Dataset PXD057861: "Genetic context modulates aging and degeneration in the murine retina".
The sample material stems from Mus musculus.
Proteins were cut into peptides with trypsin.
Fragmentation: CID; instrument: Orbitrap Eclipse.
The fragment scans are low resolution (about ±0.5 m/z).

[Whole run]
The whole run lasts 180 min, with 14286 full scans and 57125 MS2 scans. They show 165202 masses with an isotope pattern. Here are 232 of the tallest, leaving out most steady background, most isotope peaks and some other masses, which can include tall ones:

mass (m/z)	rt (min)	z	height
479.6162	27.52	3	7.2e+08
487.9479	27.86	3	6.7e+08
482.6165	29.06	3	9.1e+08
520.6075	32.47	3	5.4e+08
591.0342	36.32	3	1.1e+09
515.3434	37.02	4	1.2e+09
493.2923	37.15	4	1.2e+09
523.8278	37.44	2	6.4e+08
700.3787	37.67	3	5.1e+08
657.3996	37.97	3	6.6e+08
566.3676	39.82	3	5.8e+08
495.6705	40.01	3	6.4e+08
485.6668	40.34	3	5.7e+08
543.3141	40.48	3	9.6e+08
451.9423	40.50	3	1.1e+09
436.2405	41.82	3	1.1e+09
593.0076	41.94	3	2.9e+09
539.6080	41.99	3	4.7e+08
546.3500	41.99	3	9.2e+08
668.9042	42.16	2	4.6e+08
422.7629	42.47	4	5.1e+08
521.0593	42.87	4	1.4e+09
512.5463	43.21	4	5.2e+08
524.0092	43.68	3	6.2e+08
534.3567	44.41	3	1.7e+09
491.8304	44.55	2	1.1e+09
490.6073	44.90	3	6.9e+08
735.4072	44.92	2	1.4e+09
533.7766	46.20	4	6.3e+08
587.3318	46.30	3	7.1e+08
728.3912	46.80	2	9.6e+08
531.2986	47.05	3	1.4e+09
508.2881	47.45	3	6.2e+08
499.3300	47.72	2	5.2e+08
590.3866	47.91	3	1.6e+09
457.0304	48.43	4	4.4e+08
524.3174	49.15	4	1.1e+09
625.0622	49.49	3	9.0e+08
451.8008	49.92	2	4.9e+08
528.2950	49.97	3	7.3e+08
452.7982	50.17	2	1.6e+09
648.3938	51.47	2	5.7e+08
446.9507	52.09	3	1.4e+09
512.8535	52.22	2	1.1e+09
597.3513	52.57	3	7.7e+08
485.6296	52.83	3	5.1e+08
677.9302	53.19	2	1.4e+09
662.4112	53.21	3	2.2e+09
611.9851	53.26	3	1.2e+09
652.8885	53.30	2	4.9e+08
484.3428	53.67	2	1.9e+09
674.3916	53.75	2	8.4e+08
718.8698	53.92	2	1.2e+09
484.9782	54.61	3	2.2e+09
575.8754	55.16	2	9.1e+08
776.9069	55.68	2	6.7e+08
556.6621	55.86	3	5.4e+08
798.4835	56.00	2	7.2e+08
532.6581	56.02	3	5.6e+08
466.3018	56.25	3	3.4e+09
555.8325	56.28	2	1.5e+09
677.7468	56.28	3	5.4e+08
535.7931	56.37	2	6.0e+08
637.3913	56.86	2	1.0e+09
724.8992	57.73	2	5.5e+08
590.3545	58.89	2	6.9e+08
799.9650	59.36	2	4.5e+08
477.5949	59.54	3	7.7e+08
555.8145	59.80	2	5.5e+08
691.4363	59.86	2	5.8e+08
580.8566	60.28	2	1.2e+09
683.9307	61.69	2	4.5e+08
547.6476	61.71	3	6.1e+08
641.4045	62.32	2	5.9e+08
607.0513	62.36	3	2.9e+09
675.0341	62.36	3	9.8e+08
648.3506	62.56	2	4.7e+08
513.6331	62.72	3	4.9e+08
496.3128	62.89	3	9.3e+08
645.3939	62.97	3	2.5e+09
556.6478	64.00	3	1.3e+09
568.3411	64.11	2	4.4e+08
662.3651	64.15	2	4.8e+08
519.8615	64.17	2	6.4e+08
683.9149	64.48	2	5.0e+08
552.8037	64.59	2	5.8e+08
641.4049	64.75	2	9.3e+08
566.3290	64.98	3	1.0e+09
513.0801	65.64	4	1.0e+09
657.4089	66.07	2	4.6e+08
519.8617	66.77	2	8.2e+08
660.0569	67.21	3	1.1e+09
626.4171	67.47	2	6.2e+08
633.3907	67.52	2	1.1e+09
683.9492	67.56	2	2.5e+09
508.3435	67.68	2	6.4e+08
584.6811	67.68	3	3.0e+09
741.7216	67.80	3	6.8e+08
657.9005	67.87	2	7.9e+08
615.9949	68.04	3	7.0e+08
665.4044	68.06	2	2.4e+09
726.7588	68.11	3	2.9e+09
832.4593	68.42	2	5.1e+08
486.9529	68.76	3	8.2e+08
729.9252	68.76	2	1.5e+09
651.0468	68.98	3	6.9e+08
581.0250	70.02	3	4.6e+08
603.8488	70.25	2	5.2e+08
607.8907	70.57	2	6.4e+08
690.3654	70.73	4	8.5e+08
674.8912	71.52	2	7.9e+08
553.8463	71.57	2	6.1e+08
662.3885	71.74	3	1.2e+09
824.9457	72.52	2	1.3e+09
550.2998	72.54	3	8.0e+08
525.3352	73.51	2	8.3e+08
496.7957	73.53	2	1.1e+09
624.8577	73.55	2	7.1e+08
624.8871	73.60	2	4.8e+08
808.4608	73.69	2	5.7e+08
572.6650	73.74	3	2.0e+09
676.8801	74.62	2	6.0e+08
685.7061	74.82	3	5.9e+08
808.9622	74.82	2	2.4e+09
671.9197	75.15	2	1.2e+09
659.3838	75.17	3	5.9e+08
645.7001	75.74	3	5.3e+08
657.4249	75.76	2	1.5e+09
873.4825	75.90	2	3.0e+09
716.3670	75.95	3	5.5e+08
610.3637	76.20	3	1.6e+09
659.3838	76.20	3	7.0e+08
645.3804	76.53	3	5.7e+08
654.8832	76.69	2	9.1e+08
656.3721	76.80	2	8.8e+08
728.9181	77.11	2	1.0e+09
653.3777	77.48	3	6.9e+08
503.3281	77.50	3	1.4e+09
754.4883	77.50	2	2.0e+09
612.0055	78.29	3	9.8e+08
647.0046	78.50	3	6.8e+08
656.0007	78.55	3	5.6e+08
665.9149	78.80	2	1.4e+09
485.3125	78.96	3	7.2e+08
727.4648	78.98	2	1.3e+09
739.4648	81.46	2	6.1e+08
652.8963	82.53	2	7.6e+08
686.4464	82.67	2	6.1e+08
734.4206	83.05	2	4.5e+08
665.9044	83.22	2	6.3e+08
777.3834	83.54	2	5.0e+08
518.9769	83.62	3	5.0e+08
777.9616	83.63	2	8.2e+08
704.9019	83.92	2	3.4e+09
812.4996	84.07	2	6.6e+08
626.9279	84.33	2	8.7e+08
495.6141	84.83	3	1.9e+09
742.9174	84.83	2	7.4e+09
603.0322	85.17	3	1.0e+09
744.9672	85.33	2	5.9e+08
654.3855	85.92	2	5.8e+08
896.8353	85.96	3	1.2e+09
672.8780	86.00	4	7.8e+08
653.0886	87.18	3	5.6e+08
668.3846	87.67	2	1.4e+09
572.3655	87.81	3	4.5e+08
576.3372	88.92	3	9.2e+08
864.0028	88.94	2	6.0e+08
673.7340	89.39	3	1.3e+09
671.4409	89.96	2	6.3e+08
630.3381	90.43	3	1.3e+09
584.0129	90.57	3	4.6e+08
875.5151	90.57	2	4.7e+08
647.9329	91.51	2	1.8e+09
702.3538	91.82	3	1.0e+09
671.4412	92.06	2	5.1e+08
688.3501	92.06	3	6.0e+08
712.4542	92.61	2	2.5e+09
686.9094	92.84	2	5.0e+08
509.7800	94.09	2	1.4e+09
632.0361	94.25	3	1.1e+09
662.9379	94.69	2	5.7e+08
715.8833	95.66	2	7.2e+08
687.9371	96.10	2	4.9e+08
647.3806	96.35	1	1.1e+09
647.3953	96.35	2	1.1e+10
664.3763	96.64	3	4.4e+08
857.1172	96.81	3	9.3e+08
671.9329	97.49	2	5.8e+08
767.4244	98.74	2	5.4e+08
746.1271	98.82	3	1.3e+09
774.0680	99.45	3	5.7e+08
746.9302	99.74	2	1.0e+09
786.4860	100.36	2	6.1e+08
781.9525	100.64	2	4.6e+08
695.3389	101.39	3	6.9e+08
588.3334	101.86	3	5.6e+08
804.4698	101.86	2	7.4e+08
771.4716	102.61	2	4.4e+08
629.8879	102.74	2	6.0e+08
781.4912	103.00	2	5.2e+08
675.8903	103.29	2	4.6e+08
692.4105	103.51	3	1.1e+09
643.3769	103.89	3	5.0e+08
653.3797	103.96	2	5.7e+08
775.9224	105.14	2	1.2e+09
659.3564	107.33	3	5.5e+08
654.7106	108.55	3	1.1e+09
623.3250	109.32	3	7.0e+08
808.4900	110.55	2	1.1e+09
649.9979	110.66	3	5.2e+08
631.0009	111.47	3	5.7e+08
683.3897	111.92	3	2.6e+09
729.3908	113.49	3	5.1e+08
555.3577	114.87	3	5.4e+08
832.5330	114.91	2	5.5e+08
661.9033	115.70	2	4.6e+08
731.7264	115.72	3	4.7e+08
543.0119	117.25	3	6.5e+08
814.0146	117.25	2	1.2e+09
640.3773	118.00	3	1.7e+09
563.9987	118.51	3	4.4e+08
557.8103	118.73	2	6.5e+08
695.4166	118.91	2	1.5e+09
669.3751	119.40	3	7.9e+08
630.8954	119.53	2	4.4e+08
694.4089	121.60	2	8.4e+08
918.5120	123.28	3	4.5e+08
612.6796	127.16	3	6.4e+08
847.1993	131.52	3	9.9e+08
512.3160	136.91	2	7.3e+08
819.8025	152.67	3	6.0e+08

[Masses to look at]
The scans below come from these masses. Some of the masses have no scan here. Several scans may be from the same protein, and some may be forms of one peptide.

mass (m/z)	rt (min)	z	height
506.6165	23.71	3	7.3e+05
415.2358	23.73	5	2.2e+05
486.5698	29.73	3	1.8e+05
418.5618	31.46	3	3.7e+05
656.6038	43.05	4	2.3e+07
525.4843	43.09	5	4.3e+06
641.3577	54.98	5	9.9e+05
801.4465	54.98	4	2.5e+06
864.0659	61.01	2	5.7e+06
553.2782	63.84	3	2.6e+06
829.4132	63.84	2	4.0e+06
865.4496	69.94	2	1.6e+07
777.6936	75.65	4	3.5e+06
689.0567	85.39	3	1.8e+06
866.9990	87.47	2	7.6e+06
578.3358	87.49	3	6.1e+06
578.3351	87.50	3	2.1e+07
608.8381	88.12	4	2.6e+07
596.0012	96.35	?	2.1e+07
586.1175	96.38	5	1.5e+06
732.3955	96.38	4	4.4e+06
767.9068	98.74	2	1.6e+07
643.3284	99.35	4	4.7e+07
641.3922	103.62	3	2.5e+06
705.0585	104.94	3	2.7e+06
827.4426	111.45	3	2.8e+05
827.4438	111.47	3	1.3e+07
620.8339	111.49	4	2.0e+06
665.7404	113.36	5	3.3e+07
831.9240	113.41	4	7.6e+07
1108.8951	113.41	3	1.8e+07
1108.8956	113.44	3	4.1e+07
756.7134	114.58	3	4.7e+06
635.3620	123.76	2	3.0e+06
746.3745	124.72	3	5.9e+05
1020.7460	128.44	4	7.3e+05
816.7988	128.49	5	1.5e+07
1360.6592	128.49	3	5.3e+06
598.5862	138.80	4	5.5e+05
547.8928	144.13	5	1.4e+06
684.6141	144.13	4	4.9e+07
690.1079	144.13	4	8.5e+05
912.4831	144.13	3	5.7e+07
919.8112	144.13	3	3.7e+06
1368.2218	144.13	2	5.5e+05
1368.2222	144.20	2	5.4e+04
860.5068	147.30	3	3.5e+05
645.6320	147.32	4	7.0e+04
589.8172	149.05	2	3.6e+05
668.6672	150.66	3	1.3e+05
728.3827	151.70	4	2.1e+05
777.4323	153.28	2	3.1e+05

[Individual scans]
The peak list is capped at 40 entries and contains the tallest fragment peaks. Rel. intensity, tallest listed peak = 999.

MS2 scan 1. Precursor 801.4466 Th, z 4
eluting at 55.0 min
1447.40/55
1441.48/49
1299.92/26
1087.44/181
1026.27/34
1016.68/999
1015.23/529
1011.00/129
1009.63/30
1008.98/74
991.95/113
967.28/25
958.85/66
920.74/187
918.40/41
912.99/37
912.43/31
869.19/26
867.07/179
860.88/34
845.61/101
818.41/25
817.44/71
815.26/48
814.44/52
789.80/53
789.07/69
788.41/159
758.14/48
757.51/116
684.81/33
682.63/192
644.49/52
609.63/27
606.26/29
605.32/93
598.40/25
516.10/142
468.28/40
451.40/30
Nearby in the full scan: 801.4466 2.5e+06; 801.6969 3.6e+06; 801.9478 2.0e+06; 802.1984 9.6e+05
Labelled peaks: y1 +K[TMTpro] at 451.40, y2 +F at 598.40, y3++ +K[TMTpro] at 516.10, y6++ +AAD at 644.49, y8++ +PE at 757.51, y9++ +N at 814.44, y11++ +PD at 920.74, y15++ at 1299.92, y15+++ at 867.07, b1 +[TMTpro]-Y at 468.28, b2 +H at 605.32, b4 +PD at 817.44, b6++ +K[TMTpro]N at 682.63, b8++ +PD at 788.41, b9++ +N at 845.61, b14++ at 1087.44, b2 13C at 606.26, b4 13C at 818.41
Candidate: [TMTpro]-YHPDK[TMTpro]NPDNPEAADK[TMTpro]FK[TMTpro] [99%]
Protein: DnaJ homolog subfamily C member 5 (Dnajc5, P60904)

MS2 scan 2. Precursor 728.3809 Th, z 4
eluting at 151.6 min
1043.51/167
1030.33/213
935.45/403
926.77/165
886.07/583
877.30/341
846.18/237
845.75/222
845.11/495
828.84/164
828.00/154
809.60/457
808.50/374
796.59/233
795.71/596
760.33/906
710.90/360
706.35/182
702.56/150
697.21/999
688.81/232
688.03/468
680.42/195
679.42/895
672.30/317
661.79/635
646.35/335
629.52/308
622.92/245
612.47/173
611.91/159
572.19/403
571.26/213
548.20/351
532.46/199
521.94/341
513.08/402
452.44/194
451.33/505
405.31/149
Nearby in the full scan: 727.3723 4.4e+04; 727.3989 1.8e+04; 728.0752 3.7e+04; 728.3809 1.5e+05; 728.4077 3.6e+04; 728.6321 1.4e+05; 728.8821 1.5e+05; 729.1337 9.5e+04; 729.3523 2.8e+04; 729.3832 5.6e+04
Labelled peaks: y1 +K[TMTpro] at 451.33, y8++ at 611.91, y10++ +AV at 697.21, y12++ +YV at 828.00, y14++ +VD at 935.45, b2 +[TMTpro]-NI at 532.46, b3 +F at 679.42, b4 +E at 808.50, b10++ at 760.33, b11++ +A at 795.71, b12++ +V at 845.11, b15++ +EQL at 1030.33, y1 13C at 452.44
Candidate: [TMTpro]-NIFESFVDYVAVEQLDGDNK[TMTpro] [99%]
Protein: Ubiquitin carboxyl-terminal hydrolase 7 (Usp7, Q6A4J8)

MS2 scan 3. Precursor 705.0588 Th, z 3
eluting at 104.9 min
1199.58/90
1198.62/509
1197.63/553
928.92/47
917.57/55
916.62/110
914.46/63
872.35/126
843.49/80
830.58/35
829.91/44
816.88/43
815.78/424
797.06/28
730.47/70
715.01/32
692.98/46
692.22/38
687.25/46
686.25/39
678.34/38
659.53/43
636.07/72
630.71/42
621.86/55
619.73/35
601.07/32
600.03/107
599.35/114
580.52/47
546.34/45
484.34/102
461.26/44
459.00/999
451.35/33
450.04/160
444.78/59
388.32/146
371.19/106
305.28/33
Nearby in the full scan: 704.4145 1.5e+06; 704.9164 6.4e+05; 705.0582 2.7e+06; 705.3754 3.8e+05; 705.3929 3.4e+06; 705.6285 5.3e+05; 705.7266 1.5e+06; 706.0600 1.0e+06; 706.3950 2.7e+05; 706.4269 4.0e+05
Labelled peaks: y6 at 730.47, y7 +L at 843.49, y8 +A at 914.46, y10 +PW at 1197.63, y10++ at 599.35, y11++ +K[TMTpro] at 815.78, y12++ +L at 872.35, b3 +C[Carbamidomethyl]PL at 371.19, b4 +L at 484.34, b5 +K[TMTpro] at 916.62, b5++ at 459.00, b8++ +PWA at 636.07, b5-H2O++ at 450.04, b5 13C at 917.57, y10 13C at 1198.62
Candidate: C[Carbamidomethyl]PLLK[TMTpro]PWALTFSYGR [99%]
Protein: Fructose-bisphosphate aldolase A (Aldoa, P05064)

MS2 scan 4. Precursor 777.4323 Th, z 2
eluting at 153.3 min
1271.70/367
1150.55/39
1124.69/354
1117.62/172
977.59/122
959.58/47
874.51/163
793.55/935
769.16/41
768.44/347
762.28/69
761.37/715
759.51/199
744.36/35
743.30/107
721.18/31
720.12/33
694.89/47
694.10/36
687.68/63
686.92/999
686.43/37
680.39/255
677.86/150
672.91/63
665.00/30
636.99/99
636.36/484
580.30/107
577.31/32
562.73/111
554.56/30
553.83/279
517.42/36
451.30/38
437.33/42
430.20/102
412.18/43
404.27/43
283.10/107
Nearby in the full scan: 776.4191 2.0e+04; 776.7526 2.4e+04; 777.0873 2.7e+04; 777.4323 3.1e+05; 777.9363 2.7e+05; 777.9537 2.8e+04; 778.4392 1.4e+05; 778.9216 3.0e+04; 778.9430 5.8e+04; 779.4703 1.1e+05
Labelled peaks: y2 +TY at 283.10, y3 +F at 430.20, y4 +F at 577.31, y6 +PS at 761.37, y7 +L at 874.51, y9 +LY at 1150.55, b1 +[TMTpro]-V at 404.27, b2 +L at 517.42, b3 +Y at 680.39, b4 +L at 793.55, b6 +PS at 977.59, b7 +F at 1124.69, b8 +F at 1271.70, y3-H2O at 412.18, y6-H2O at 743.30, b6-H2O at 959.58, prec-H2O++ at 768.44, y6-H2O 13C at 744.36, y6 13C at 762.28
Candidate: [TMTpro]-VLYLPSFFTY [99%]
Protein: Mitochondrial carrier homolog 1 (Mtch1, Q791T5)

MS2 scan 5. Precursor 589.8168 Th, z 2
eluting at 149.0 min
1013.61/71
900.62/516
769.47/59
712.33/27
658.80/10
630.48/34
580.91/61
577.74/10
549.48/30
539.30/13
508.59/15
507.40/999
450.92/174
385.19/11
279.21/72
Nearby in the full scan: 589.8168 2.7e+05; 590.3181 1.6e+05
Labelled peaks: y2 +LF at 279.21, y5 +YGM at 630.48, b2 +[TMTpro]-LM at 549.48, b3 +Y at 712.33, b4 +G at 769.47, b5 +M at 900.62, b5++ at 450.92, b6 +L at 1013.61, prec-H2O++ at 580.91
Candidate: [TMTpro]-LMYGMLF [99%]
Protein: Trafficking protein particle complex subunit 1 (Trappc1, Q5NCF2)

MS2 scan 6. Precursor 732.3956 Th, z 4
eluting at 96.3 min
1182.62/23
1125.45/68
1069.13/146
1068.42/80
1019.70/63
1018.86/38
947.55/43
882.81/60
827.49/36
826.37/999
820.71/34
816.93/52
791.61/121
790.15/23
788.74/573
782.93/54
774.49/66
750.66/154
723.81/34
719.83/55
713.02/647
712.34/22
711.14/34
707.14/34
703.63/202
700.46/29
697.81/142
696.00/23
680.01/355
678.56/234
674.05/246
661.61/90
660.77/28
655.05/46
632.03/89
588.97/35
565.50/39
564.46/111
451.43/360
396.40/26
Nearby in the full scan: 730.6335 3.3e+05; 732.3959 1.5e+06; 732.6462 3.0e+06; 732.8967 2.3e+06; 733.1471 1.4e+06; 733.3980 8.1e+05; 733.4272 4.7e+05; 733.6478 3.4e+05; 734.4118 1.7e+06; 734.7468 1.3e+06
Labelled peaks: y1 +K[TMTpro] at 451.43, y2 +L at 564.46, y3 +N at 678.56, y4 +I at 791.61, y4++ at 396.40, b13+++ at 632.03, b15+++ +SG at 680.01, b16++ +V at 1068.42, b16+++ at 713.02, b17+++ +I at 750.66, b18+++ +N at 788.74, y4-NH3 at 774.49, b11-H2O++ at 816.93, b15-H2O+++ or b15-NH3+++ at 674.05, b11++ or b19+++ at 826.37, y2 13C at 565.50
Candidate: [TMTpro]-TREGNDLYHEMIESGVINLK[TMTpro] [99%]
Protein: ATP synthase F(1) complex catalytic subunit beta, mitochondrial (Atp5f1b, P56480)

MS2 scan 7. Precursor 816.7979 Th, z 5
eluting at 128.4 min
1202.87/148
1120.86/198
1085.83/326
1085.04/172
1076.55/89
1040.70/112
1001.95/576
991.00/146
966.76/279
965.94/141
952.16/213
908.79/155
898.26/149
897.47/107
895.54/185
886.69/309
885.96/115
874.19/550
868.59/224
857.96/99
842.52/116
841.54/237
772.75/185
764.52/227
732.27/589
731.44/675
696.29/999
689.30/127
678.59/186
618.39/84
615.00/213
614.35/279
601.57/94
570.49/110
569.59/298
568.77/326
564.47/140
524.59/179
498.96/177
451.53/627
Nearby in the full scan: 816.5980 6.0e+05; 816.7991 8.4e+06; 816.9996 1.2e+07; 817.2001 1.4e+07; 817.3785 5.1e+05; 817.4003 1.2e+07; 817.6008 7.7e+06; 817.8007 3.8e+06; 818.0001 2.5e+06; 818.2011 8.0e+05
Labelled peaks: y1 +K[TMTpro] at 451.53, y2 +L at 564.47, y3 +N at 678.59, y4 +Y at 841.54, y7++ +C[Carbamidomethyl]SI at 601.57, y10++ +DNI at 772.75, y15++ at 1001.95, b4 at 764.52, b5 +M at 895.54, b6++ +T at 498.96, b10++ at 731.44, y4 13C at 842.52
Candidate: [TMTpro]-SSWVMTC[Carbamidomethyl]AYAPSGNYVAC[Carbamidomethyl]GGLDNIC[Carbamidomethyl]SIYNLK[TMTpro] [90%]
Protein: Guanine nucleotide-binding protein G(I)/G(S)/G(T) subunit beta-1 (Gnb1, P62874) (or a close relative)

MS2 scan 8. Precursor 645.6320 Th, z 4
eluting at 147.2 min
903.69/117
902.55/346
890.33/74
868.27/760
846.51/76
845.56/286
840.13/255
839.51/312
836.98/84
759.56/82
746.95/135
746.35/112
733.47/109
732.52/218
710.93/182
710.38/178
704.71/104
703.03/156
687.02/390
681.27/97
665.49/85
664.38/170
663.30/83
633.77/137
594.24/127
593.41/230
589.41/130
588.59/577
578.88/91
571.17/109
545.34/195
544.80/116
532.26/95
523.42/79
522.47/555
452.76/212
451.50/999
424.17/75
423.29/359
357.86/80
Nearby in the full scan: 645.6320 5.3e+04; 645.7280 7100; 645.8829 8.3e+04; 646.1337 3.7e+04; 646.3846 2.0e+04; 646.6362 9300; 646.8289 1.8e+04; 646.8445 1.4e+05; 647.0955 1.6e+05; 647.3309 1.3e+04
Labelled peaks: y1 +K[TMTpro] at 451.50, y2 +A at 522.47, y3 +A at 593.41, y4 +A at 664.38, y13++ at 746.35, y14++ +W at 839.51, y15++ +G at 868.27, b2 +[TMTpro]-QV at 532.26, b4 +SL at 732.52, b5 +L at 845.56, b5++ at 423.29, b6 +G at 902.55, y9++ or b8++ at 588.59, b11++ or y12++ at 703.03, b12++ or y5-H2O at 759.56, y2 13C at 523.42, y4 13C at 665.49, b4 13C at 733.47, b5 13C at 846.51, b6 13C at 903.69
Candidate: [TMTpro]-QVSLLGWSDGGITALIAAAK[TMTpro] [99%]
Protein: Serine hydrolase BPHL (Bphl, Q8R164)

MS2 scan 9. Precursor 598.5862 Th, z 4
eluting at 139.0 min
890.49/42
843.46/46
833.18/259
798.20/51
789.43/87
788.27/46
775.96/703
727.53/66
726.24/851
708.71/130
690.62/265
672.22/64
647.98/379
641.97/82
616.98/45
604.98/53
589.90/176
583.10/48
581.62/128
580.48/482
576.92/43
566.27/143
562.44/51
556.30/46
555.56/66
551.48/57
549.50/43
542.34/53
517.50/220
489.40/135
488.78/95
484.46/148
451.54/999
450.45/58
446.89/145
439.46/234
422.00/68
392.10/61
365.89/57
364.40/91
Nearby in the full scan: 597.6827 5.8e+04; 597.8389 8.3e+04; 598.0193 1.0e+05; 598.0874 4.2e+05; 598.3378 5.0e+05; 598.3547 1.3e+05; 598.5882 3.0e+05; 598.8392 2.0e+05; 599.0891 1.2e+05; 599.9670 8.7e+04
Labelled peaks: y1 +K[TMTpro] at 451.54, y2 +E at 580.48, y3 +F at 727.53, y3++ at 364.40, y4++ +D at 422.00, y9++ at 708.71, b2 +[TMTpro]-AL at 489.40, b5++ +LQM[Oxidation] at 439.46, b8++ +VQQ at 616.98, b9++ +F at 690.62, b10++ +A at 726.24, b12++ +VD at 833.18, y2-H2O at 562.44, y2 13C at 581.62
Candidate: [TMTpro]-ALLQM[Oxidation]VQQFAVDFEK[TMTpro] [90%]
Protein: Dynamin-1 (Dnm1, P39053) (or a close relative)

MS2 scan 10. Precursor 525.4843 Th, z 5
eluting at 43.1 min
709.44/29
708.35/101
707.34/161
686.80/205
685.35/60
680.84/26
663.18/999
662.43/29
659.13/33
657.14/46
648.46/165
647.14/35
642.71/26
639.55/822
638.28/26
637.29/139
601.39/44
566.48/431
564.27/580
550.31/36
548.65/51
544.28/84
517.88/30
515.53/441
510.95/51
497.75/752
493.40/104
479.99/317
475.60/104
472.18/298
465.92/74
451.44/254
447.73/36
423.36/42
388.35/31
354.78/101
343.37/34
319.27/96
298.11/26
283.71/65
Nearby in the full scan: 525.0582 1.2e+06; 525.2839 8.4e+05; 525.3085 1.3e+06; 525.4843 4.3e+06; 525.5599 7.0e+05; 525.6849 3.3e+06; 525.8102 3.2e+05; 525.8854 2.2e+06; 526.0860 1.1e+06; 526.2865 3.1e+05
Labelled peaks: y1 +K[TMTpro] at 451.44, y2 +D at 566.48, y3 +A at 637.29, y3++ at 319.27, y4++ +A at 354.78, b9+++ at 564.27, b11+++ +PE at 639.55, b12+++ +A at 663.18, b13+++ +A at 686.80, y3 13C at 638.28
Candidate: [TMTpro]-YHPDK[TMTpro]NPDNPEAADK[TMTpro] [90%]
Protein: DnaJ homolog subfamily C member 5 (Dnajc5, P60904)

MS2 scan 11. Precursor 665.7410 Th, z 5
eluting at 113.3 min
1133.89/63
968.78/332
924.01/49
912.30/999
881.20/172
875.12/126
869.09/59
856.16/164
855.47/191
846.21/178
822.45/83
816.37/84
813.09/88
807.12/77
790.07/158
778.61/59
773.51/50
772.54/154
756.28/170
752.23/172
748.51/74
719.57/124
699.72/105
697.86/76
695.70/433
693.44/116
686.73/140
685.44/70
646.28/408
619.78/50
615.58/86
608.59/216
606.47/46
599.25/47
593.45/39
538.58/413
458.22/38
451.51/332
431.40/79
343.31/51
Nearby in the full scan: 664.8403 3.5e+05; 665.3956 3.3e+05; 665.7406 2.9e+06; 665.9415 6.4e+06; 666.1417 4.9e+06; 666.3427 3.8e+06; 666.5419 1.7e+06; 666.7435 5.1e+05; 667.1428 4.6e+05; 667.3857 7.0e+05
Labelled peaks: y1 +K[TMTpro] at 451.51, y2 +S at 538.58, y3 +F at 685.44, y3++ at 343.31, y4 +S at 772.54, y9++ at 615.58, y10++ +C[Carbamidomethyl] at 695.70, y11++ +I at 752.23, y18+++ at 778.61, y19+++ +M at 822.45, b4 at 748.51, b12++ at 855.47, b13++ +I at 912.30, b14++ +I at 968.78, b17++ +C[Carbamidomethyl]GI at 1133.89, y4 13C at 773.51
Candidate: [TMTpro]-ADQELMTYSHDNIIC[Carbamidomethyl]GITSVSFSK[TMTpro] [99%]
Protein: Guanine nucleotide-binding protein G(I)/G(S)/G(T) subunit beta-1 (Gnb1, P62874)

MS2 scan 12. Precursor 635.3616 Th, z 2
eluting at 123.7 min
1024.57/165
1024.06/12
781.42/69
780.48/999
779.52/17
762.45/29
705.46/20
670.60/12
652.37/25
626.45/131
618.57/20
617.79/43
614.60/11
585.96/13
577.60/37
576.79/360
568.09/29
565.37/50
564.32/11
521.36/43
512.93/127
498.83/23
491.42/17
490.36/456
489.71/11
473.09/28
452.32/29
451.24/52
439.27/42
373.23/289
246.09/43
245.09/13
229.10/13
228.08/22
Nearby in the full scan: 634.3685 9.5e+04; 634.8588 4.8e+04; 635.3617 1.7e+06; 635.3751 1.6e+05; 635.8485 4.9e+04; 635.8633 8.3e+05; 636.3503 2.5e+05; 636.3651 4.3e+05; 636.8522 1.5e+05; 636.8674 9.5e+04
Labelled peaks: y2 +QV at 246.09, y4 +PF at 490.36, y6 +SQ at 705.46, b1 +[TMTpro]-F at 452.32, b2 +L at 565.37, b3 +S at 652.37, b4 +Q at 780.48, b6 +PF at 1024.57, y2-H2O at 228.08, b4-H2O at 762.45, prec-H2O++ at 626.45, y4 13C at 491.42, b4 13C at 781.42
Candidate: [TMTpro]-FLSQPFQV [99%]
Protein: ATP synthase F(1) complex catalytic subunit beta, mitochondrial (Atp5f1b, P56480)

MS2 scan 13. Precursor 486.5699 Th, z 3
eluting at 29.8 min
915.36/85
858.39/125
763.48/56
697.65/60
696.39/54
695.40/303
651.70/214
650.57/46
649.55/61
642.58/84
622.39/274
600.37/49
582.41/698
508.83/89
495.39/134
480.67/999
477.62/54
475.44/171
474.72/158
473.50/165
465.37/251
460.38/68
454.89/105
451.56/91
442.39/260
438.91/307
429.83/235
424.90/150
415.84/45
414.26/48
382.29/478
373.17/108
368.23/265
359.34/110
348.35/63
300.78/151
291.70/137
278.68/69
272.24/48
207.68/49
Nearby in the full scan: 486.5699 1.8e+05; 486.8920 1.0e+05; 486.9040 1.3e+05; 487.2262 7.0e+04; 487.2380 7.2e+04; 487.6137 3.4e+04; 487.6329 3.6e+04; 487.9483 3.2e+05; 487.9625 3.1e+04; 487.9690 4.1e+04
Labelled peaks: y3 +C[Carbamidomethyl]C[Carbamidomethyl]R at 495.39, y4 +S at 582.41, y4++ at 291.70, y5 +L at 695.40, y5++ at 348.35, y6 +Y at 858.39, y7 +G at 915.36, y8++ +T at 508.83, b1 +[TMTpro]-H at 442.39, b2++ +T at 272.24, b3 +G at 600.37, b3++ at 300.78, b4 +Y at 763.48, b4++ at 382.29, b5++ +L at 438.91, b8++ +SC[Carbamidomethyl]C[Carbamidomethyl] at 642.58, b6-H2O++ at 473.50, a1 at 414.26, y6++ or b5-H2O++ at 429.83, prec-H2O+++ at 480.67, y5 13C at 696.39
Candidate: [TMTpro]-HTGYLSC[Carbamidomethyl]C[Carbamidomethyl]R [99%]
Protein: Guanine nucleotide-binding protein G(I)/G(S)/G(T) subunit beta-1 (Gnb1, P62874) (or a close relative)

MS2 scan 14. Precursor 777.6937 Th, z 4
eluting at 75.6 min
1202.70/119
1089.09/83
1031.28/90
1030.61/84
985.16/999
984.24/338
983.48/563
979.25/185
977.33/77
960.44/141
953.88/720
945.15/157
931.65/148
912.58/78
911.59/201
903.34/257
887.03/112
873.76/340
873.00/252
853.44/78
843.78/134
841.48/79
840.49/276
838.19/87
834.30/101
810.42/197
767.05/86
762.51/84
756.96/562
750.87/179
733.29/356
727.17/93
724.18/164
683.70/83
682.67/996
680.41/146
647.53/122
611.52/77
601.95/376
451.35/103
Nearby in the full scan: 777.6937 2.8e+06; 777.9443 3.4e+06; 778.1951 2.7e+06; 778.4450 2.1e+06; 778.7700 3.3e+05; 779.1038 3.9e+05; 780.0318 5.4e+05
Labelled peaks: y1 +K[TMTpro] at 451.35, y3 +TQ at 680.41, y4 +C[Carbamidomethyl] at 840.49, y5 +A at 911.59, y8 +PGH at 1202.70, y8++ at 601.95, y13++ at 873.00, y14++ +K[TMTpro] at 1089.09, b6 at 931.65, b7++ +K[TMTpro] at 682.67, b10++ +PNM at 853.44, b11++ +V at 903.34, b12++ +T at 953.88, b15+++ +PGH at 733.29, b16+++ +A at 756.96, b17+++ +C[Carbamidomethyl] at 810.42, y6-H2O or b14++ at 1030.61, y4 13C at 841.48, y5 13C at 912.58
Candidate: [TMTpro]-LEGTLLK[TMTpro]PNMVTPGHAC[Carbamidomethyl]TQK[TMTpro] [99%]
Protein: Fructose-bisphosphate aldolase A (Aldoa, P05064)

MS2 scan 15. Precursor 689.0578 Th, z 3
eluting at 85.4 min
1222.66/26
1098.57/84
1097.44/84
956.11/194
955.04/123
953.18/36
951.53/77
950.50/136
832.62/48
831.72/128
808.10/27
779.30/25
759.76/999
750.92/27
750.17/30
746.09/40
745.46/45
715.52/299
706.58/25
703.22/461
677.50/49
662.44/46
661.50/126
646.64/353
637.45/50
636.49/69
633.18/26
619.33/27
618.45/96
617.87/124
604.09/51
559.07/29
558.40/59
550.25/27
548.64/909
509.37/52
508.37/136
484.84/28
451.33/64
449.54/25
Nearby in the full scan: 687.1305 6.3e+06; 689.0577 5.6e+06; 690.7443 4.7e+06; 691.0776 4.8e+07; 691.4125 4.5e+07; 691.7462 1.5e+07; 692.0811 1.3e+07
Labelled peaks: y2 +PK[TMTpro] at 548.64, y3 +L at 661.50, y5 +GL at 831.72, y6++ +H at 484.84, y7++ +F at 558.40, b4 at 706.58, b6 +ED at 950.50, b7 +F at 1097.44, b8++ +H at 617.87, b9++ +G at 646.64, b10++ +L at 703.22, b11++ +L at 759.76, b12++ +P at 808.10, y3 13C at 662.44, y5 13C at 832.62, b6 13C at 951.53
Candidate: [TMTpro]-SSNIEDFHGLLPK[TMTpro] [99%]
Protein: Matrin-3 (Matr3, Q8K310)

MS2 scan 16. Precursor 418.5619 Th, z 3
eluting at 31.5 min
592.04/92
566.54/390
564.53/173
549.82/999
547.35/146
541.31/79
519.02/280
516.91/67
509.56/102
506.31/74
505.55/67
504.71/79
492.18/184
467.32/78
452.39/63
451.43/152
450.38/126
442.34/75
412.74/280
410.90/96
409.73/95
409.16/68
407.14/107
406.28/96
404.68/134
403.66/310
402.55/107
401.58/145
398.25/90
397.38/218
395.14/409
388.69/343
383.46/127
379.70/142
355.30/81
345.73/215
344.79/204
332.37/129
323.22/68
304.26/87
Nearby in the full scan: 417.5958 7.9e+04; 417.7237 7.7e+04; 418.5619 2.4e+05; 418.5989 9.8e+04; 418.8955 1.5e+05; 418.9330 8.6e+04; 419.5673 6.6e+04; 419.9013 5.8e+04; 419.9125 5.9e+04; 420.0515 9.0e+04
Labelled peaks: y3 +HQA at 355.30, y6++ +PVH at 344.79, b2 +[TMTpro]-FG at 509.56, b3 +G at 566.54, b4++ +P at 332.37, b6++ +VH at 450.38, b7++ +H at 519.02
Candidate: [TMTpro]-FGGPVHHQA [98%]
Protein: ELAV-like protein 1 (Elavl1, P70372)

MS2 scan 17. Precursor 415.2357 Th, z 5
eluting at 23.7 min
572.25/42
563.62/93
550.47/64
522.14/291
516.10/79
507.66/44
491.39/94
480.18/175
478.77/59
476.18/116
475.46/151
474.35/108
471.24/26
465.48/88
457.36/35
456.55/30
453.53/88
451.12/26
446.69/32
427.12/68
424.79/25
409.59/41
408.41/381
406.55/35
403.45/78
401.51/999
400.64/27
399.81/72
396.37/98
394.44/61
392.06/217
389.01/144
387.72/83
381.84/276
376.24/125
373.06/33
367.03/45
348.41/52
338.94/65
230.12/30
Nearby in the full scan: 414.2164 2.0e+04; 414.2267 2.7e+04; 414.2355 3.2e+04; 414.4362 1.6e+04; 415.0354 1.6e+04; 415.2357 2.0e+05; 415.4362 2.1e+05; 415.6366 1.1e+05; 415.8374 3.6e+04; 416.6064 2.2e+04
Labelled peaks: y4++ at 401.51, y5++ +Q at 465.48, y9+++ at 476.18, b1 +[TMTpro]-A at 376.24, b2 +D at 491.39, b4++ +RE at 389.01, b5++ +E at 453.53, b6++ or y10-H2O+++ at 522.14
Candidate: [TMTpro]-ADREEHTQPK[TMTpro]PR [99%]
Protein: LIM domain and actin-binding protein 1 (Lima1, Q9ERG0)

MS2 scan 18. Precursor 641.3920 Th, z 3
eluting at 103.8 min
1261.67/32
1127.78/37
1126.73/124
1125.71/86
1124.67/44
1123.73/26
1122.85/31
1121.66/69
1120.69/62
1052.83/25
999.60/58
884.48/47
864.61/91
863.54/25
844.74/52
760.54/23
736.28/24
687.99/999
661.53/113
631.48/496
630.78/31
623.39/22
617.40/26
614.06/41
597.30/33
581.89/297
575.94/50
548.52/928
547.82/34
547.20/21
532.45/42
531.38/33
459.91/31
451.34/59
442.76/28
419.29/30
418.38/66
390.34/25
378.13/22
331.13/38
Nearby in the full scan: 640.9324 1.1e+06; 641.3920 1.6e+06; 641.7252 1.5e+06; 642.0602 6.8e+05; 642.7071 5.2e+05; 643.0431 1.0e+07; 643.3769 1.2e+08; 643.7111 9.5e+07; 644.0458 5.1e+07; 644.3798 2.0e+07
Labelled peaks: y1 +K[TMTpro] at 451.34, y2 +P at 548.52, y3 +I at 661.53, y4 +V at 760.54, b6 at 884.48, b6++ at 442.76, b7 +D at 999.60, b8++ +Y at 581.89, b9 +V at 1261.67, b9++ at 631.48, b10++ +I at 687.99, y2-NH3 at 531.38, b3-H2O at 597.30
Candidate: [TMTpro]-NVPVGIDYVIPK[TMTpro] [99%]
Protein: Matrin-3 (Matr3, Q8K310)

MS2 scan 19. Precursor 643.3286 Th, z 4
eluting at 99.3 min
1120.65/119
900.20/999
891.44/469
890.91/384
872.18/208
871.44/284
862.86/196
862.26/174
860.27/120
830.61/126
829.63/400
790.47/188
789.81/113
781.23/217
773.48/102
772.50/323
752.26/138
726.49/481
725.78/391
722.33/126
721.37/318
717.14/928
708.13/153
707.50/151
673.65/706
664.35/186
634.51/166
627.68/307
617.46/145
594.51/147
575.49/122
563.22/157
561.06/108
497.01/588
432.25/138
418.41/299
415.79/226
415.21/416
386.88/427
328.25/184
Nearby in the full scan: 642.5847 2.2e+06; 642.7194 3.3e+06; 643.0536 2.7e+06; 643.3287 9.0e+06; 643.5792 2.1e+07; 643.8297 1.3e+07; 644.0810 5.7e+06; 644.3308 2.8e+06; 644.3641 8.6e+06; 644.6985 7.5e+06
Labelled peaks: y3 +QER at 432.25, y4 +M at 563.22, y5 +T at 664.35, y6 +G at 721.37, y13++ at 725.78, y14++ +Q at 789.81, y15++ +Y at 871.44, y16++ +G at 900.20, b1 +[TMTpro]-I at 418.41, b5 at 772.50, b6 +G at 829.63, b7++ +Y at 497.01, b8 +Q at 1120.65, b12++ at 752.26, b14++ +TD at 860.27, b11-H2O++ at 707.50, y6 13C at 722.33, b5 13C at 773.48, b6 13C at 830.61
Candidate: [TMTpro]-IPSAVGYQPTLATDMGTMQER [99%]
Protein: ATP synthase F(1) complex catalytic subunit beta, mitochondrial (Atp5f1b, P56480)

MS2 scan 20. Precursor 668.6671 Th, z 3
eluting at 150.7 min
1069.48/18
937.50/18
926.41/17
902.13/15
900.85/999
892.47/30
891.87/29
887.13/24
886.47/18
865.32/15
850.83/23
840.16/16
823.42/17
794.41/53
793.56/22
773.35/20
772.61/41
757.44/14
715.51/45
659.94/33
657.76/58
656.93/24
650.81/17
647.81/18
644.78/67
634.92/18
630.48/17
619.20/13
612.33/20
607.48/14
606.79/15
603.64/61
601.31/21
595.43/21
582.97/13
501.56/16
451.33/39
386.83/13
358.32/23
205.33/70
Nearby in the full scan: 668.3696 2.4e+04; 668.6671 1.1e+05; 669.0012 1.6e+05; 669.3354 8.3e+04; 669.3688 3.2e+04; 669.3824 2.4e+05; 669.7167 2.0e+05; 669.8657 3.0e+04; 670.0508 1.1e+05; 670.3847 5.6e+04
Labelled peaks: y1 +W at 205.33, y8 at 1069.48, b3 +[TMTpro]-LLL at 644.78, b4 +A at 715.51, b5 +G at 772.61, b9++ at 656.93, b13++ at 900.85
Candidate: [TMTpro]-LLLAGYDDFNC[Carbamidomethyl]NVW [90%]
Protein: Guanine nucleotide-binding protein G(I)/G(S)/G(T) subunit beta-1 (Gnb1, P62874)

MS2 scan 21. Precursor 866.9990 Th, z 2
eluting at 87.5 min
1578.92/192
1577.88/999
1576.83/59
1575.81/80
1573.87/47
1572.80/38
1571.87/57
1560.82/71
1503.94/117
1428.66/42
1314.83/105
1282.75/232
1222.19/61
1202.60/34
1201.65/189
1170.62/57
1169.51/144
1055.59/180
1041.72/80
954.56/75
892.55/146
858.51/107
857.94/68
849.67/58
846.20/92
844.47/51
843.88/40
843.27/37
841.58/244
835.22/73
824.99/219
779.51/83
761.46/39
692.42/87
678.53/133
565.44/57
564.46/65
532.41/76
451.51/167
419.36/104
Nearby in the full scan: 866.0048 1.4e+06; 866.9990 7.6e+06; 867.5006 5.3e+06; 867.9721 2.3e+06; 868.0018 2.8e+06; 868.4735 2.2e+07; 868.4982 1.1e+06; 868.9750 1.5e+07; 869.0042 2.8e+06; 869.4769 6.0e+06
Against scan 7, the neutral mass is about 2346.97 Da lighter. Shared peaks include scan 7's y1, y2, y3 and y4.
Labelled peaks: y1 +K[TMTpro] at 451.51, y2 +L at 564.46, y3 +N at 678.53, y4 +Y at 841.58, y5 +I at 954.56, y6 +S at 1041.72, y7 +C[Carbamidomethyl] at 1201.65, y8 +I at 1314.83, b1 +[TMTpro]-N at 419.36, b2 +I at 532.41, b3 +C[Carbamidomethyl] at 692.42, b4 +S at 779.51, b5 +I at 892.55, b6 +Y at 1055.59, b8 +NL at 1282.75, b4-H2O at 761.46, prec-H2O++ at 857.94, y7 13C at 1202.60
Candidate: [TMTpro]-NIC[Carbamidomethyl]SIYNLK[TMTpro] [99%]
Protein: Guanine nucleotide-binding protein G(I)/G(S)/G(T) subunit beta-1 (Gnb1, P62874) (or a close relative)

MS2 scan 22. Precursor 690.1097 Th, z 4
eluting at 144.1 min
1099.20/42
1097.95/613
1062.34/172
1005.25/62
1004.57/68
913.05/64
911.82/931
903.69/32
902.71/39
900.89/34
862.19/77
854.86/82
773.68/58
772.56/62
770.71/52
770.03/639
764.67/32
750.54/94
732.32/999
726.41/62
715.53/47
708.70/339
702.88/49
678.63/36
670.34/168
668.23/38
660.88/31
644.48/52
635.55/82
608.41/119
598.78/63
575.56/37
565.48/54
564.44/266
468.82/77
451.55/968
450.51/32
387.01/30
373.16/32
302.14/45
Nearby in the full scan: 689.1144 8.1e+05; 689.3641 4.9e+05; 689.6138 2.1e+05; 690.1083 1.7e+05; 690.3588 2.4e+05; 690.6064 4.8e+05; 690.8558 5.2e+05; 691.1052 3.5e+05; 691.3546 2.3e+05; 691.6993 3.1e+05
Against scan 20, this peptide measures about 753.43 Da heavier. Recurring here: that scan's b3, b4 and b5.
Labelled peaks: y1 +K[TMTpro] at 451.55, y2 +L at 564.44, y3 +A at 635.55, y4 +D at 750.54, y7++ +NVW at 575.56, y11++ at 854.86, b3 +[TMTpro]-LLL at 644.48, b4 +A at 715.53, b5 +G at 772.56, b12++ at 862.19, b14++ +VW at 1004.57, b15++ +D at 1062.34, b16++ +A at 1097.95, b13++ or y12++ at 911.82, y2 13C at 565.48
Candidate: [TMTpro]-LLLAGYDDFNC[Carbamidomethyl]NVWDALK[TMTpro], carrying a sodium ion in place of a proton (+21.982 Da) at an undetermined site [90%]
Protein: Guanine nucleotide-binding protein G(I)/G(S)/G(T) subunit beta-1 (Gnb1, P62874)

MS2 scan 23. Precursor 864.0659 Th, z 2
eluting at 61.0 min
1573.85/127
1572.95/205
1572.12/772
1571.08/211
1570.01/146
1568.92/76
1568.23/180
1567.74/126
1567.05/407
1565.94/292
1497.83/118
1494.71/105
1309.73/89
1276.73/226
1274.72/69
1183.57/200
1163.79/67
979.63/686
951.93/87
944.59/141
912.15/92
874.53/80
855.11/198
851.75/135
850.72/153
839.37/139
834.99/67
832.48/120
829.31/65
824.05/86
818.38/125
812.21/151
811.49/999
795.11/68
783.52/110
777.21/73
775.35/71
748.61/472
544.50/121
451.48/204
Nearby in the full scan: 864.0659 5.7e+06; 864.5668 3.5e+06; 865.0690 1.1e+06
Labelled peaks: y1 +K[TMTpro] at 451.48, y4 +PSI at 748.61, y6 +K[TMTpro]E at 1309.73, b2 +[TMTpro]-LK[TMTpro] at 850.72, b3 +E at 979.63, b5 +PS at 1163.79, b6 +I at 1276.73, a3 at 951.93, prec-H2O++ at 855.11
Candidate: [TMTpro]-LK[TMTpro]EPSIK[TMTpro] [45%]; [TMTpro]-LK[TMTpro]EPSLK[TMTpro] [45%]
The I/L forms fit the peaks equally well.
Protein: a variant or close relative of Dynamin-1 (Dnm1, P39053)

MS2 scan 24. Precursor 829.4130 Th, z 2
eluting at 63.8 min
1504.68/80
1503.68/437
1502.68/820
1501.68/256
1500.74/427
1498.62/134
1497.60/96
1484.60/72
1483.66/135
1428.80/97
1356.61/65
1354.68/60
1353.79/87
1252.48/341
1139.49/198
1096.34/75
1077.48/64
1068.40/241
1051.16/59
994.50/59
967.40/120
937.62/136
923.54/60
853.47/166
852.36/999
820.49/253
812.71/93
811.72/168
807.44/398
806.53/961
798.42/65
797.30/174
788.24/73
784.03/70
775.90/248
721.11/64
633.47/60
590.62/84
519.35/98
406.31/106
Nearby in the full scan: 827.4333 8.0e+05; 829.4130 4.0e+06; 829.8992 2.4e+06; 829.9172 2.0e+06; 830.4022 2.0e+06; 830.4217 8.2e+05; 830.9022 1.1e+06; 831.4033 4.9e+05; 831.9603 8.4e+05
Labelled peaks: y7 at 852.36, y8 +D at 967.40, y9 +T at 1068.40, y10 +A at 1139.49, y11 +L at 1252.48, b1 +[TMTpro]-T at 406.31, b2 +L at 519.35, b5 +ATD at 806.53, b6 +M at 937.62, b7 +G at 994.50, b10 +TMQ at 1354.68, b11 +E at 1483.66, b8-H2O at 1077.48, prec-H2O++ at 820.49, b5 13C at 807.44, y7 13C at 853.47, b11 13C at 1484.60
Candidate: [TMTpro]-TLATDMGTMQER [99%]
Protein: ATP synthase F(1) complex catalytic subunit beta, mitochondrial (Atp5f1b, P56480)

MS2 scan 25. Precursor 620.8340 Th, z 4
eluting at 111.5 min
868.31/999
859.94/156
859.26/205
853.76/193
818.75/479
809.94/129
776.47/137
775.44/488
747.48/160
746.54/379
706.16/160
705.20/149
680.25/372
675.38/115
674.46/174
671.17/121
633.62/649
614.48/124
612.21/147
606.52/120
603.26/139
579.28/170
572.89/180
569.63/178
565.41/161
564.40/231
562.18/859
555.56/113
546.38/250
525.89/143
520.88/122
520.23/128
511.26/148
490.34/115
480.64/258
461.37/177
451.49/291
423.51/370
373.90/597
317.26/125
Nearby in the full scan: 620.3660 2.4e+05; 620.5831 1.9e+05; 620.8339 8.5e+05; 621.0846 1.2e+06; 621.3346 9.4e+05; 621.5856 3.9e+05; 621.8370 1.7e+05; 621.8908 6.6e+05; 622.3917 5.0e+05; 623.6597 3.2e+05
Labelled peaks: y4 at 546.38, y5 +Q at 674.46, y6 +T at 775.44, y11++ at 680.25, y13++ +NY at 818.75, y14++ +V at 868.31, b4 at 746.54, b5++ +V at 423.51, b12++ at 853.76, b4 13C at 747.48, y6 13C at 776.47
Candidate: [TMTpro]-TNLIVNYLPQNMTQEELR [90%]
Protein: ELAV-like protein 1 (Elavl1, P70372)

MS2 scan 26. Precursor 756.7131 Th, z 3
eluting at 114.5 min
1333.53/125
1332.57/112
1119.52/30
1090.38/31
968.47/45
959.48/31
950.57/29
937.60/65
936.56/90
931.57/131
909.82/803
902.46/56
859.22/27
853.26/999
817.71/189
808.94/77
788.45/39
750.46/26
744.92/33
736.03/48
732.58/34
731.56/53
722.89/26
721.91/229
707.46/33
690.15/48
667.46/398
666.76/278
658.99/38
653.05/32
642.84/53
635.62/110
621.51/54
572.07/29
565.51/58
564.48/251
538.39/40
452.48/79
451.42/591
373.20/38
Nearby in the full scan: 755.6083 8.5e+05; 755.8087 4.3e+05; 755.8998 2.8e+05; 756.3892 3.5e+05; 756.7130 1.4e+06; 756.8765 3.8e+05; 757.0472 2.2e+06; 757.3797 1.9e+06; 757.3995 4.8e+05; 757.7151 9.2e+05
Relative to scan 22, this peptide measures about 489.29 Da lighter. Shared peaks include that scan's y1, y2, y3 and y4. Moved by the same mass, divided by the ion's charge: scan 22's b15++ to 817.71 (b10++ here), b16++ to 853.26 (b11++ here).
Labelled peaks: y1 +K[TMTpro] at 451.42, y2 +L at 564.48, y3 +A at 635.62, y4 +D at 750.46, y5 +W at 936.56, b5 at 959.48, b6 +C[Carbamidomethyl] at 1119.52, b8 +NV at 1332.57, b8++ at 666.76, b10++ +WD at 817.71, b11++ +A at 853.26, b12++ +L at 909.82, a5 at 931.57, y1 13C at 452.48, y2 13C at 565.51, y5 13C at 937.60
Candidate: [TMTpro]-YDDFNC[Carbamidomethyl]NVWDALK[TMTpro] [99%]
Protein: Guanine nucleotide-binding protein G(I)/G(S)/G(T) subunit beta-1 (Gnb1, P62874)

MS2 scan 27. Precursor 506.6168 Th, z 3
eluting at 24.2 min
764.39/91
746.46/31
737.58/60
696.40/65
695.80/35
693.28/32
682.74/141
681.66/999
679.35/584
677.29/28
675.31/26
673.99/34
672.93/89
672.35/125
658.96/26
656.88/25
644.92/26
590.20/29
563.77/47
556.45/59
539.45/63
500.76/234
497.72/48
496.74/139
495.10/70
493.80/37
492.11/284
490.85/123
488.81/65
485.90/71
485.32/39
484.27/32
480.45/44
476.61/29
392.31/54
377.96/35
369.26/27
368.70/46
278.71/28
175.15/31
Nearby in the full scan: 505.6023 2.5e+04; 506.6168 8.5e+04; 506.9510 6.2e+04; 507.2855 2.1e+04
Labelled peaks: y1 +R at 175.15, y4 +PQR at 556.45, y6++ +PT at 377.96, y10++ at 563.77, b1 +[TMTpro]-S at 392.31, b4 +PTS at 677.29, b5 +S at 764.39, b10++ at 672.35, b5-H2O at 746.46, prec-H2O+++ at 500.76
Candidate: [TMTpro]-SPTSSPTPQRR [99%]
Protein: Dynamin-1 (Dnm1, P39053)

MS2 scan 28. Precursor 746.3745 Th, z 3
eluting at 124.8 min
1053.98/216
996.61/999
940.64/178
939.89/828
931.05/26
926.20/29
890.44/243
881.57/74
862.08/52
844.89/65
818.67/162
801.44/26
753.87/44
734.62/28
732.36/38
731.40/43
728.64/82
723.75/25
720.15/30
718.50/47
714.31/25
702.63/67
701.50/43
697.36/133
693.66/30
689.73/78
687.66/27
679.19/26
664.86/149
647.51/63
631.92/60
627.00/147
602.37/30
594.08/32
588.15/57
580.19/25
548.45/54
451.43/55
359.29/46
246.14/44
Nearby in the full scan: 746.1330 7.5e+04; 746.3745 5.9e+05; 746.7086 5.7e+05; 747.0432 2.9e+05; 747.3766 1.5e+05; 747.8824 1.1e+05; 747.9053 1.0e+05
Labelled peaks: y2 +NL at 246.14, y3 +I at 359.29, y6 +SGV at 602.37, y7 +E at 731.40, b8++ at 631.92, b9++ +M at 697.36, b10++ +I at 753.87, b11++ +E at 818.67, b12++ +S at 862.08, b13++ +G at 890.44, b14++ +V at 939.89, b16++ +IN at 1053.98, b6 or b15++ at 996.61
Candidate: [TMTpro]-EGNDLYHEMIESGVINL [99%]
Protein: ATP synthase F(1) complex catalytic subunit beta, mitochondrial (Atp5f1b, P56480)

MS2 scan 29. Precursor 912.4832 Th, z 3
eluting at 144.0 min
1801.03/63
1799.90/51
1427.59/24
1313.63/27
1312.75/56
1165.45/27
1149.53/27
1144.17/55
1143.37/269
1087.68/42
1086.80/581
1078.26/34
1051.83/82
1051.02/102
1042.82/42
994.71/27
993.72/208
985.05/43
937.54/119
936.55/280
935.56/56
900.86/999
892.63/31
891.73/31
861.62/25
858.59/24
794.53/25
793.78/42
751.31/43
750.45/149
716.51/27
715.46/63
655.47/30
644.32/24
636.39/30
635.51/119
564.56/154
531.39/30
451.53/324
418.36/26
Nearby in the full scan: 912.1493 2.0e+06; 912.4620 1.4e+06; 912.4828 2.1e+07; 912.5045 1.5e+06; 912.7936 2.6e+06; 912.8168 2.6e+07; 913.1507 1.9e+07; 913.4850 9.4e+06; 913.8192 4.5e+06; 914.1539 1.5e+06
Compared with scan 22, this peptide measures about 21.98 Da lighter. Recurring here: that scan's b3, b4, y1, y2, y3 and y4. Shifted by that mass, divided by the ion's charge: that scan's b14++ to 993.72, b15++ to 1051.02, b16++ to 1086.80.
Labelled peaks: y1 +K[TMTpro] at 451.53, y2 +L at 564.56, y3 +A at 635.51, y4 +D at 750.45, y5 +W at 936.55, y7 +NV at 1149.53, y8++ +C[Carbamidomethyl] at 655.47, y12 at 1801.03, b1 +[TMTpro]-L at 418.36, b2 +L at 531.39, b3 +L at 644.32, b4 +A at 715.46, b6 +GY at 935.56, b9 +DDF at 1312.75, b13 at 1799.90, b14++ +W at 993.72, b15++ +D at 1051.02, b16++ +A at 1086.80, b17++ +L at 1143.37, y12++ or b13++ at 900.86, y3 13C at 636.39, b4 13C at 716.51, y4 13C at 751.31, y5 13C at 937.54, b9 13C at 1313.63
Candidate: [TMTpro]-LLLAGYDDFNC[Carbamidomethyl]NVWDALK[TMTpro] [99%]
Protein: Guanine nucleotide-binding protein G(I)/G(S)/G(T) subunit beta-1 (Gnb1, P62874)

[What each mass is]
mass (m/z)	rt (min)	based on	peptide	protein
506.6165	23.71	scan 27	[TMTpro]-SPTSSPTPQRR	Dnm1
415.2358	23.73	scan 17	[TMTpro]-ADREEHTQPK[TMTpro]PR	Lima1
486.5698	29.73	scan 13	[TMTpro]-HTGYLSC[Carbamidomethyl]C[Carbamidomethyl]R	Gnb1 (or a close relative)
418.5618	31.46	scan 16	[TMTpro]-FGGPVHHQA	Elavl1
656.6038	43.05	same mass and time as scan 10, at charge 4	[TMTpro]-YHPDK[TMTpro]NPDNPEAADK[TMTpro]	Dnajc5
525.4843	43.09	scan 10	[TMTpro]-YHPDK[TMTpro]NPDNPEAADK[TMTpro]	Dnajc5
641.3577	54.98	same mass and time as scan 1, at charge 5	[TMTpro]-YHPDK[TMTpro]NPDNPEAADK[TMTpro]FK[TMTpro]	Dnajc5
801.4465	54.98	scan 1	[TMTpro]-YHPDK[TMTpro]NPDNPEAADK[TMTpro]FK[TMTpro]	Dnajc5
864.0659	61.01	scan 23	[TMTpro]-LK[TMTpro]EPSIK[TMTpro] (I or L uncertain)	a variant or close relative of Dnm1
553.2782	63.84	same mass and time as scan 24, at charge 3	[TMTpro]-TLATDMGTMQER	Atp5f1b
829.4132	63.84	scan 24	[TMTpro]-TLATDMGTMQER	Atp5f1b
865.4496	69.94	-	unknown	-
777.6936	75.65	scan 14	[TMTpro]-LEGTLLK[TMTpro]PNMVTPGHAC[Carbamidomethyl]TQK[TMTpro]	Aldoa
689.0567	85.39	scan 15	[TMTpro]-SSNIEDFHGLLPK[TMTpro]	Matr3
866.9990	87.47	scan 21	[TMTpro]-NIC[Carbamidomethyl]SIYNLK[TMTpro]	Gnb1 (or a close relative)
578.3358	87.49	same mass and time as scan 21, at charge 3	[TMTpro]-NIC[Carbamidomethyl]SIYNLK[TMTpro]	Gnb1 (or a close relative)
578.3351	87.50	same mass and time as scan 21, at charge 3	[TMTpro]-NIC[Carbamidomethyl]SIYNLK[TMTpro]	Gnb1 (or a close relative)
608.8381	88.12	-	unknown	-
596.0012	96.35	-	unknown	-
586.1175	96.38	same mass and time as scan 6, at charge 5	[TMTpro]-TREGNDLYHEMIESGVINLK[TMTpro]	Atp5f1b
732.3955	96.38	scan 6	[TMTpro]-TREGNDLYHEMIESGVINLK[TMTpro]	Atp5f1b
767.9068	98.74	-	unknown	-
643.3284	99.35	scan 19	[TMTpro]-IPSAVGYQPTLATDMGTMQER	Atp5f1b
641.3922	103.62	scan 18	[TMTpro]-NVPVGIDYVIPK[TMTpro]	Matr3
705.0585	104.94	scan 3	C[Carbamidomethyl]PLLK[TMTpro]PWALTFSYGR	Aldoa
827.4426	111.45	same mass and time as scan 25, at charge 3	[TMTpro]-TNLIVNYLPQNMTQEELR	Elavl1
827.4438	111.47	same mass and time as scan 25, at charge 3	[TMTpro]-TNLIVNYLPQNMTQEELR	Elavl1
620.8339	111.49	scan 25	[TMTpro]-TNLIVNYLPQNMTQEELR	Elavl1
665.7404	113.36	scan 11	[TMTpro]-ADQELMTYSHDNIIC[Carbamidomethyl]GITSVSFSK[TMTpro]	Gnb1
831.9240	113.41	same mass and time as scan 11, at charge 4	[TMTpro]-ADQELMTYSHDNIIC[Carbamidomethyl]GITSVSFSK[TMTpro]	Gnb1
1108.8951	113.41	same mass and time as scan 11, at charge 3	[TMTpro]-ADQELMTYSHDNIIC[Carbamidomethyl]GITSVSFSK[TMTpro]	Gnb1
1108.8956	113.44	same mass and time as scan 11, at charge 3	[TMTpro]-ADQELMTYSHDNIIC[Carbamidomethyl]GITSVSFSK[TMTpro]	Gnb1
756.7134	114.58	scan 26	[TMTpro]-YDDFNC[Carbamidomethyl]NVWDALK[TMTpro]	Gnb1
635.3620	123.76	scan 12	[TMTpro]-FLSQPFQV	Atp5f1b
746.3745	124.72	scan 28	[TMTpro]-EGNDLYHEMIESGVINL	Atp5f1b
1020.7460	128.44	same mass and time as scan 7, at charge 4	[TMTpro]-SSWVMTC[Carbamidomethyl]AYAPSGNYVAC[Carbamidomethyl]GGLDNIC[Carbamidomethyl]SIYNLK[TMTpro]	Gnb1 (or a close relative)
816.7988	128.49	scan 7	[TMTpro]-SSWVMTC[Carbamidomethyl]AYAPSGNYVAC[Carbamidomethyl]GGLDNIC[Carbamidomethyl]SIYNLK[TMTpro]	Gnb1 (or a close relative)
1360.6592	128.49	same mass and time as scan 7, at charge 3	[TMTpro]-SSWVMTC[Carbamidomethyl]AYAPSGNYVAC[Carbamidomethyl]GGLDNIC[Carbamidomethyl]SIYNLK[TMTpro]	Gnb1 (or a close relative)
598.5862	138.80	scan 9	[TMTpro]-ALLQM[Oxidation]VQQFAVDFEK[TMTpro]	Dnm1 (or a close relative)
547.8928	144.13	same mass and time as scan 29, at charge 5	[TMTpro]-LLLAGYDDFNC[Carbamidomethyl]NVWDALK[TMTpro]	Gnb1
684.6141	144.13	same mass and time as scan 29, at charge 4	[TMTpro]-LLLAGYDDFNC[Carbamidomethyl]NVWDALK[TMTpro]	Gnb1
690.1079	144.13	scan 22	[TMTpro]-LLLAGYDDFNC[Carbamidomethyl]NVWDALK[TMTpro] plus a sodium ion in place of a proton (+21.982 Da), site not determined	Gnb1
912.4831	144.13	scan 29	[TMTpro]-LLLAGYDDFNC[Carbamidomethyl]NVWDALK[TMTpro]	Gnb1
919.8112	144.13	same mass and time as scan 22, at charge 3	[TMTpro]-LLLAGYDDFNC[Carbamidomethyl]NVWDALK[TMTpro] with a sodium ion in place of a proton (+21.982 Da) (unlocalised)	Gnb1
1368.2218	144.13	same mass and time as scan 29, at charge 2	[TMTpro]-LLLAGYDDFNC[Carbamidomethyl]NVWDALK[TMTpro]	Gnb1
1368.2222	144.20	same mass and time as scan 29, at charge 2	[TMTpro]-LLLAGYDDFNC[Carbamidomethyl]NVWDALK[TMTpro]	Gnb1
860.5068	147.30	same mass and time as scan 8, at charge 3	[TMTpro]-QVSLLGWSDGGITALIAAAK[TMTpro]	Bphl
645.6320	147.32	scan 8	[TMTpro]-QVSLLGWSDGGITALIAAAK[TMTpro]	Bphl
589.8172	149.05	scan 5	[TMTpro]-LMYGMLF	Trappc1
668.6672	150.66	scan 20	[TMTpro]-LLLAGYDDFNC[Carbamidomethyl]NVW	Gnb1
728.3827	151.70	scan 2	[TMTpro]-NIFESFVDYVAVEQLDGDNK[TMTpro]	Usp7
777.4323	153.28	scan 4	[TMTpro]-VLYLPSFFTY	Mtch1

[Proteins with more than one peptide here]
- Scans 1 and 10: 2 peptides of DnaJ homolog subfamily C member 5 (Dnajc5, P60904). These scans cover residues 42-58 of its 198 residues.
- Scans 3 and 14: 2 peptides of Fructose-bisphosphate aldolase A (Aldoa, P05064). These scans cover residues 224-243 and 290-304 of its 364 residues.
- Scans 6, 12, 19, 24 and 28: 5 peptides of ATP synthase F(1) complex catalytic subunit beta, mitochondrial (Atp5f1b, P56480). These scans cover residues 240-259, 325-345 and 463-470 of its 529 residues.
- Scans 7, 11, 13, 20, 21, 22, 26 and 29: 7 peptides of Guanine nucleotide-binding protein G(I)/G(S)/G(T) subunit beta-1 (Gnb1, P62874). These scans cover residues 97-127, 142-150, 257-280 and 284-301 of its 340 residues. 3 of the peptides could also come from a close relative.
- Scans 9, 23 and 27: 3 peptides of Dynamin-1 (Dnm1, P39053) or of its close relatives.
- Scans 15 and 18: 2 peptides of Matrin-3 (Matr3, Q8K310). These scans cover residues 275-287 and 786-797 of its 846 residues.
- Scans 16 and 25: 2 peptides of ELAV-like protein 1 (Elavl1, P70372). These scans cover residues 20-37 and 207-215 of its 326 residues.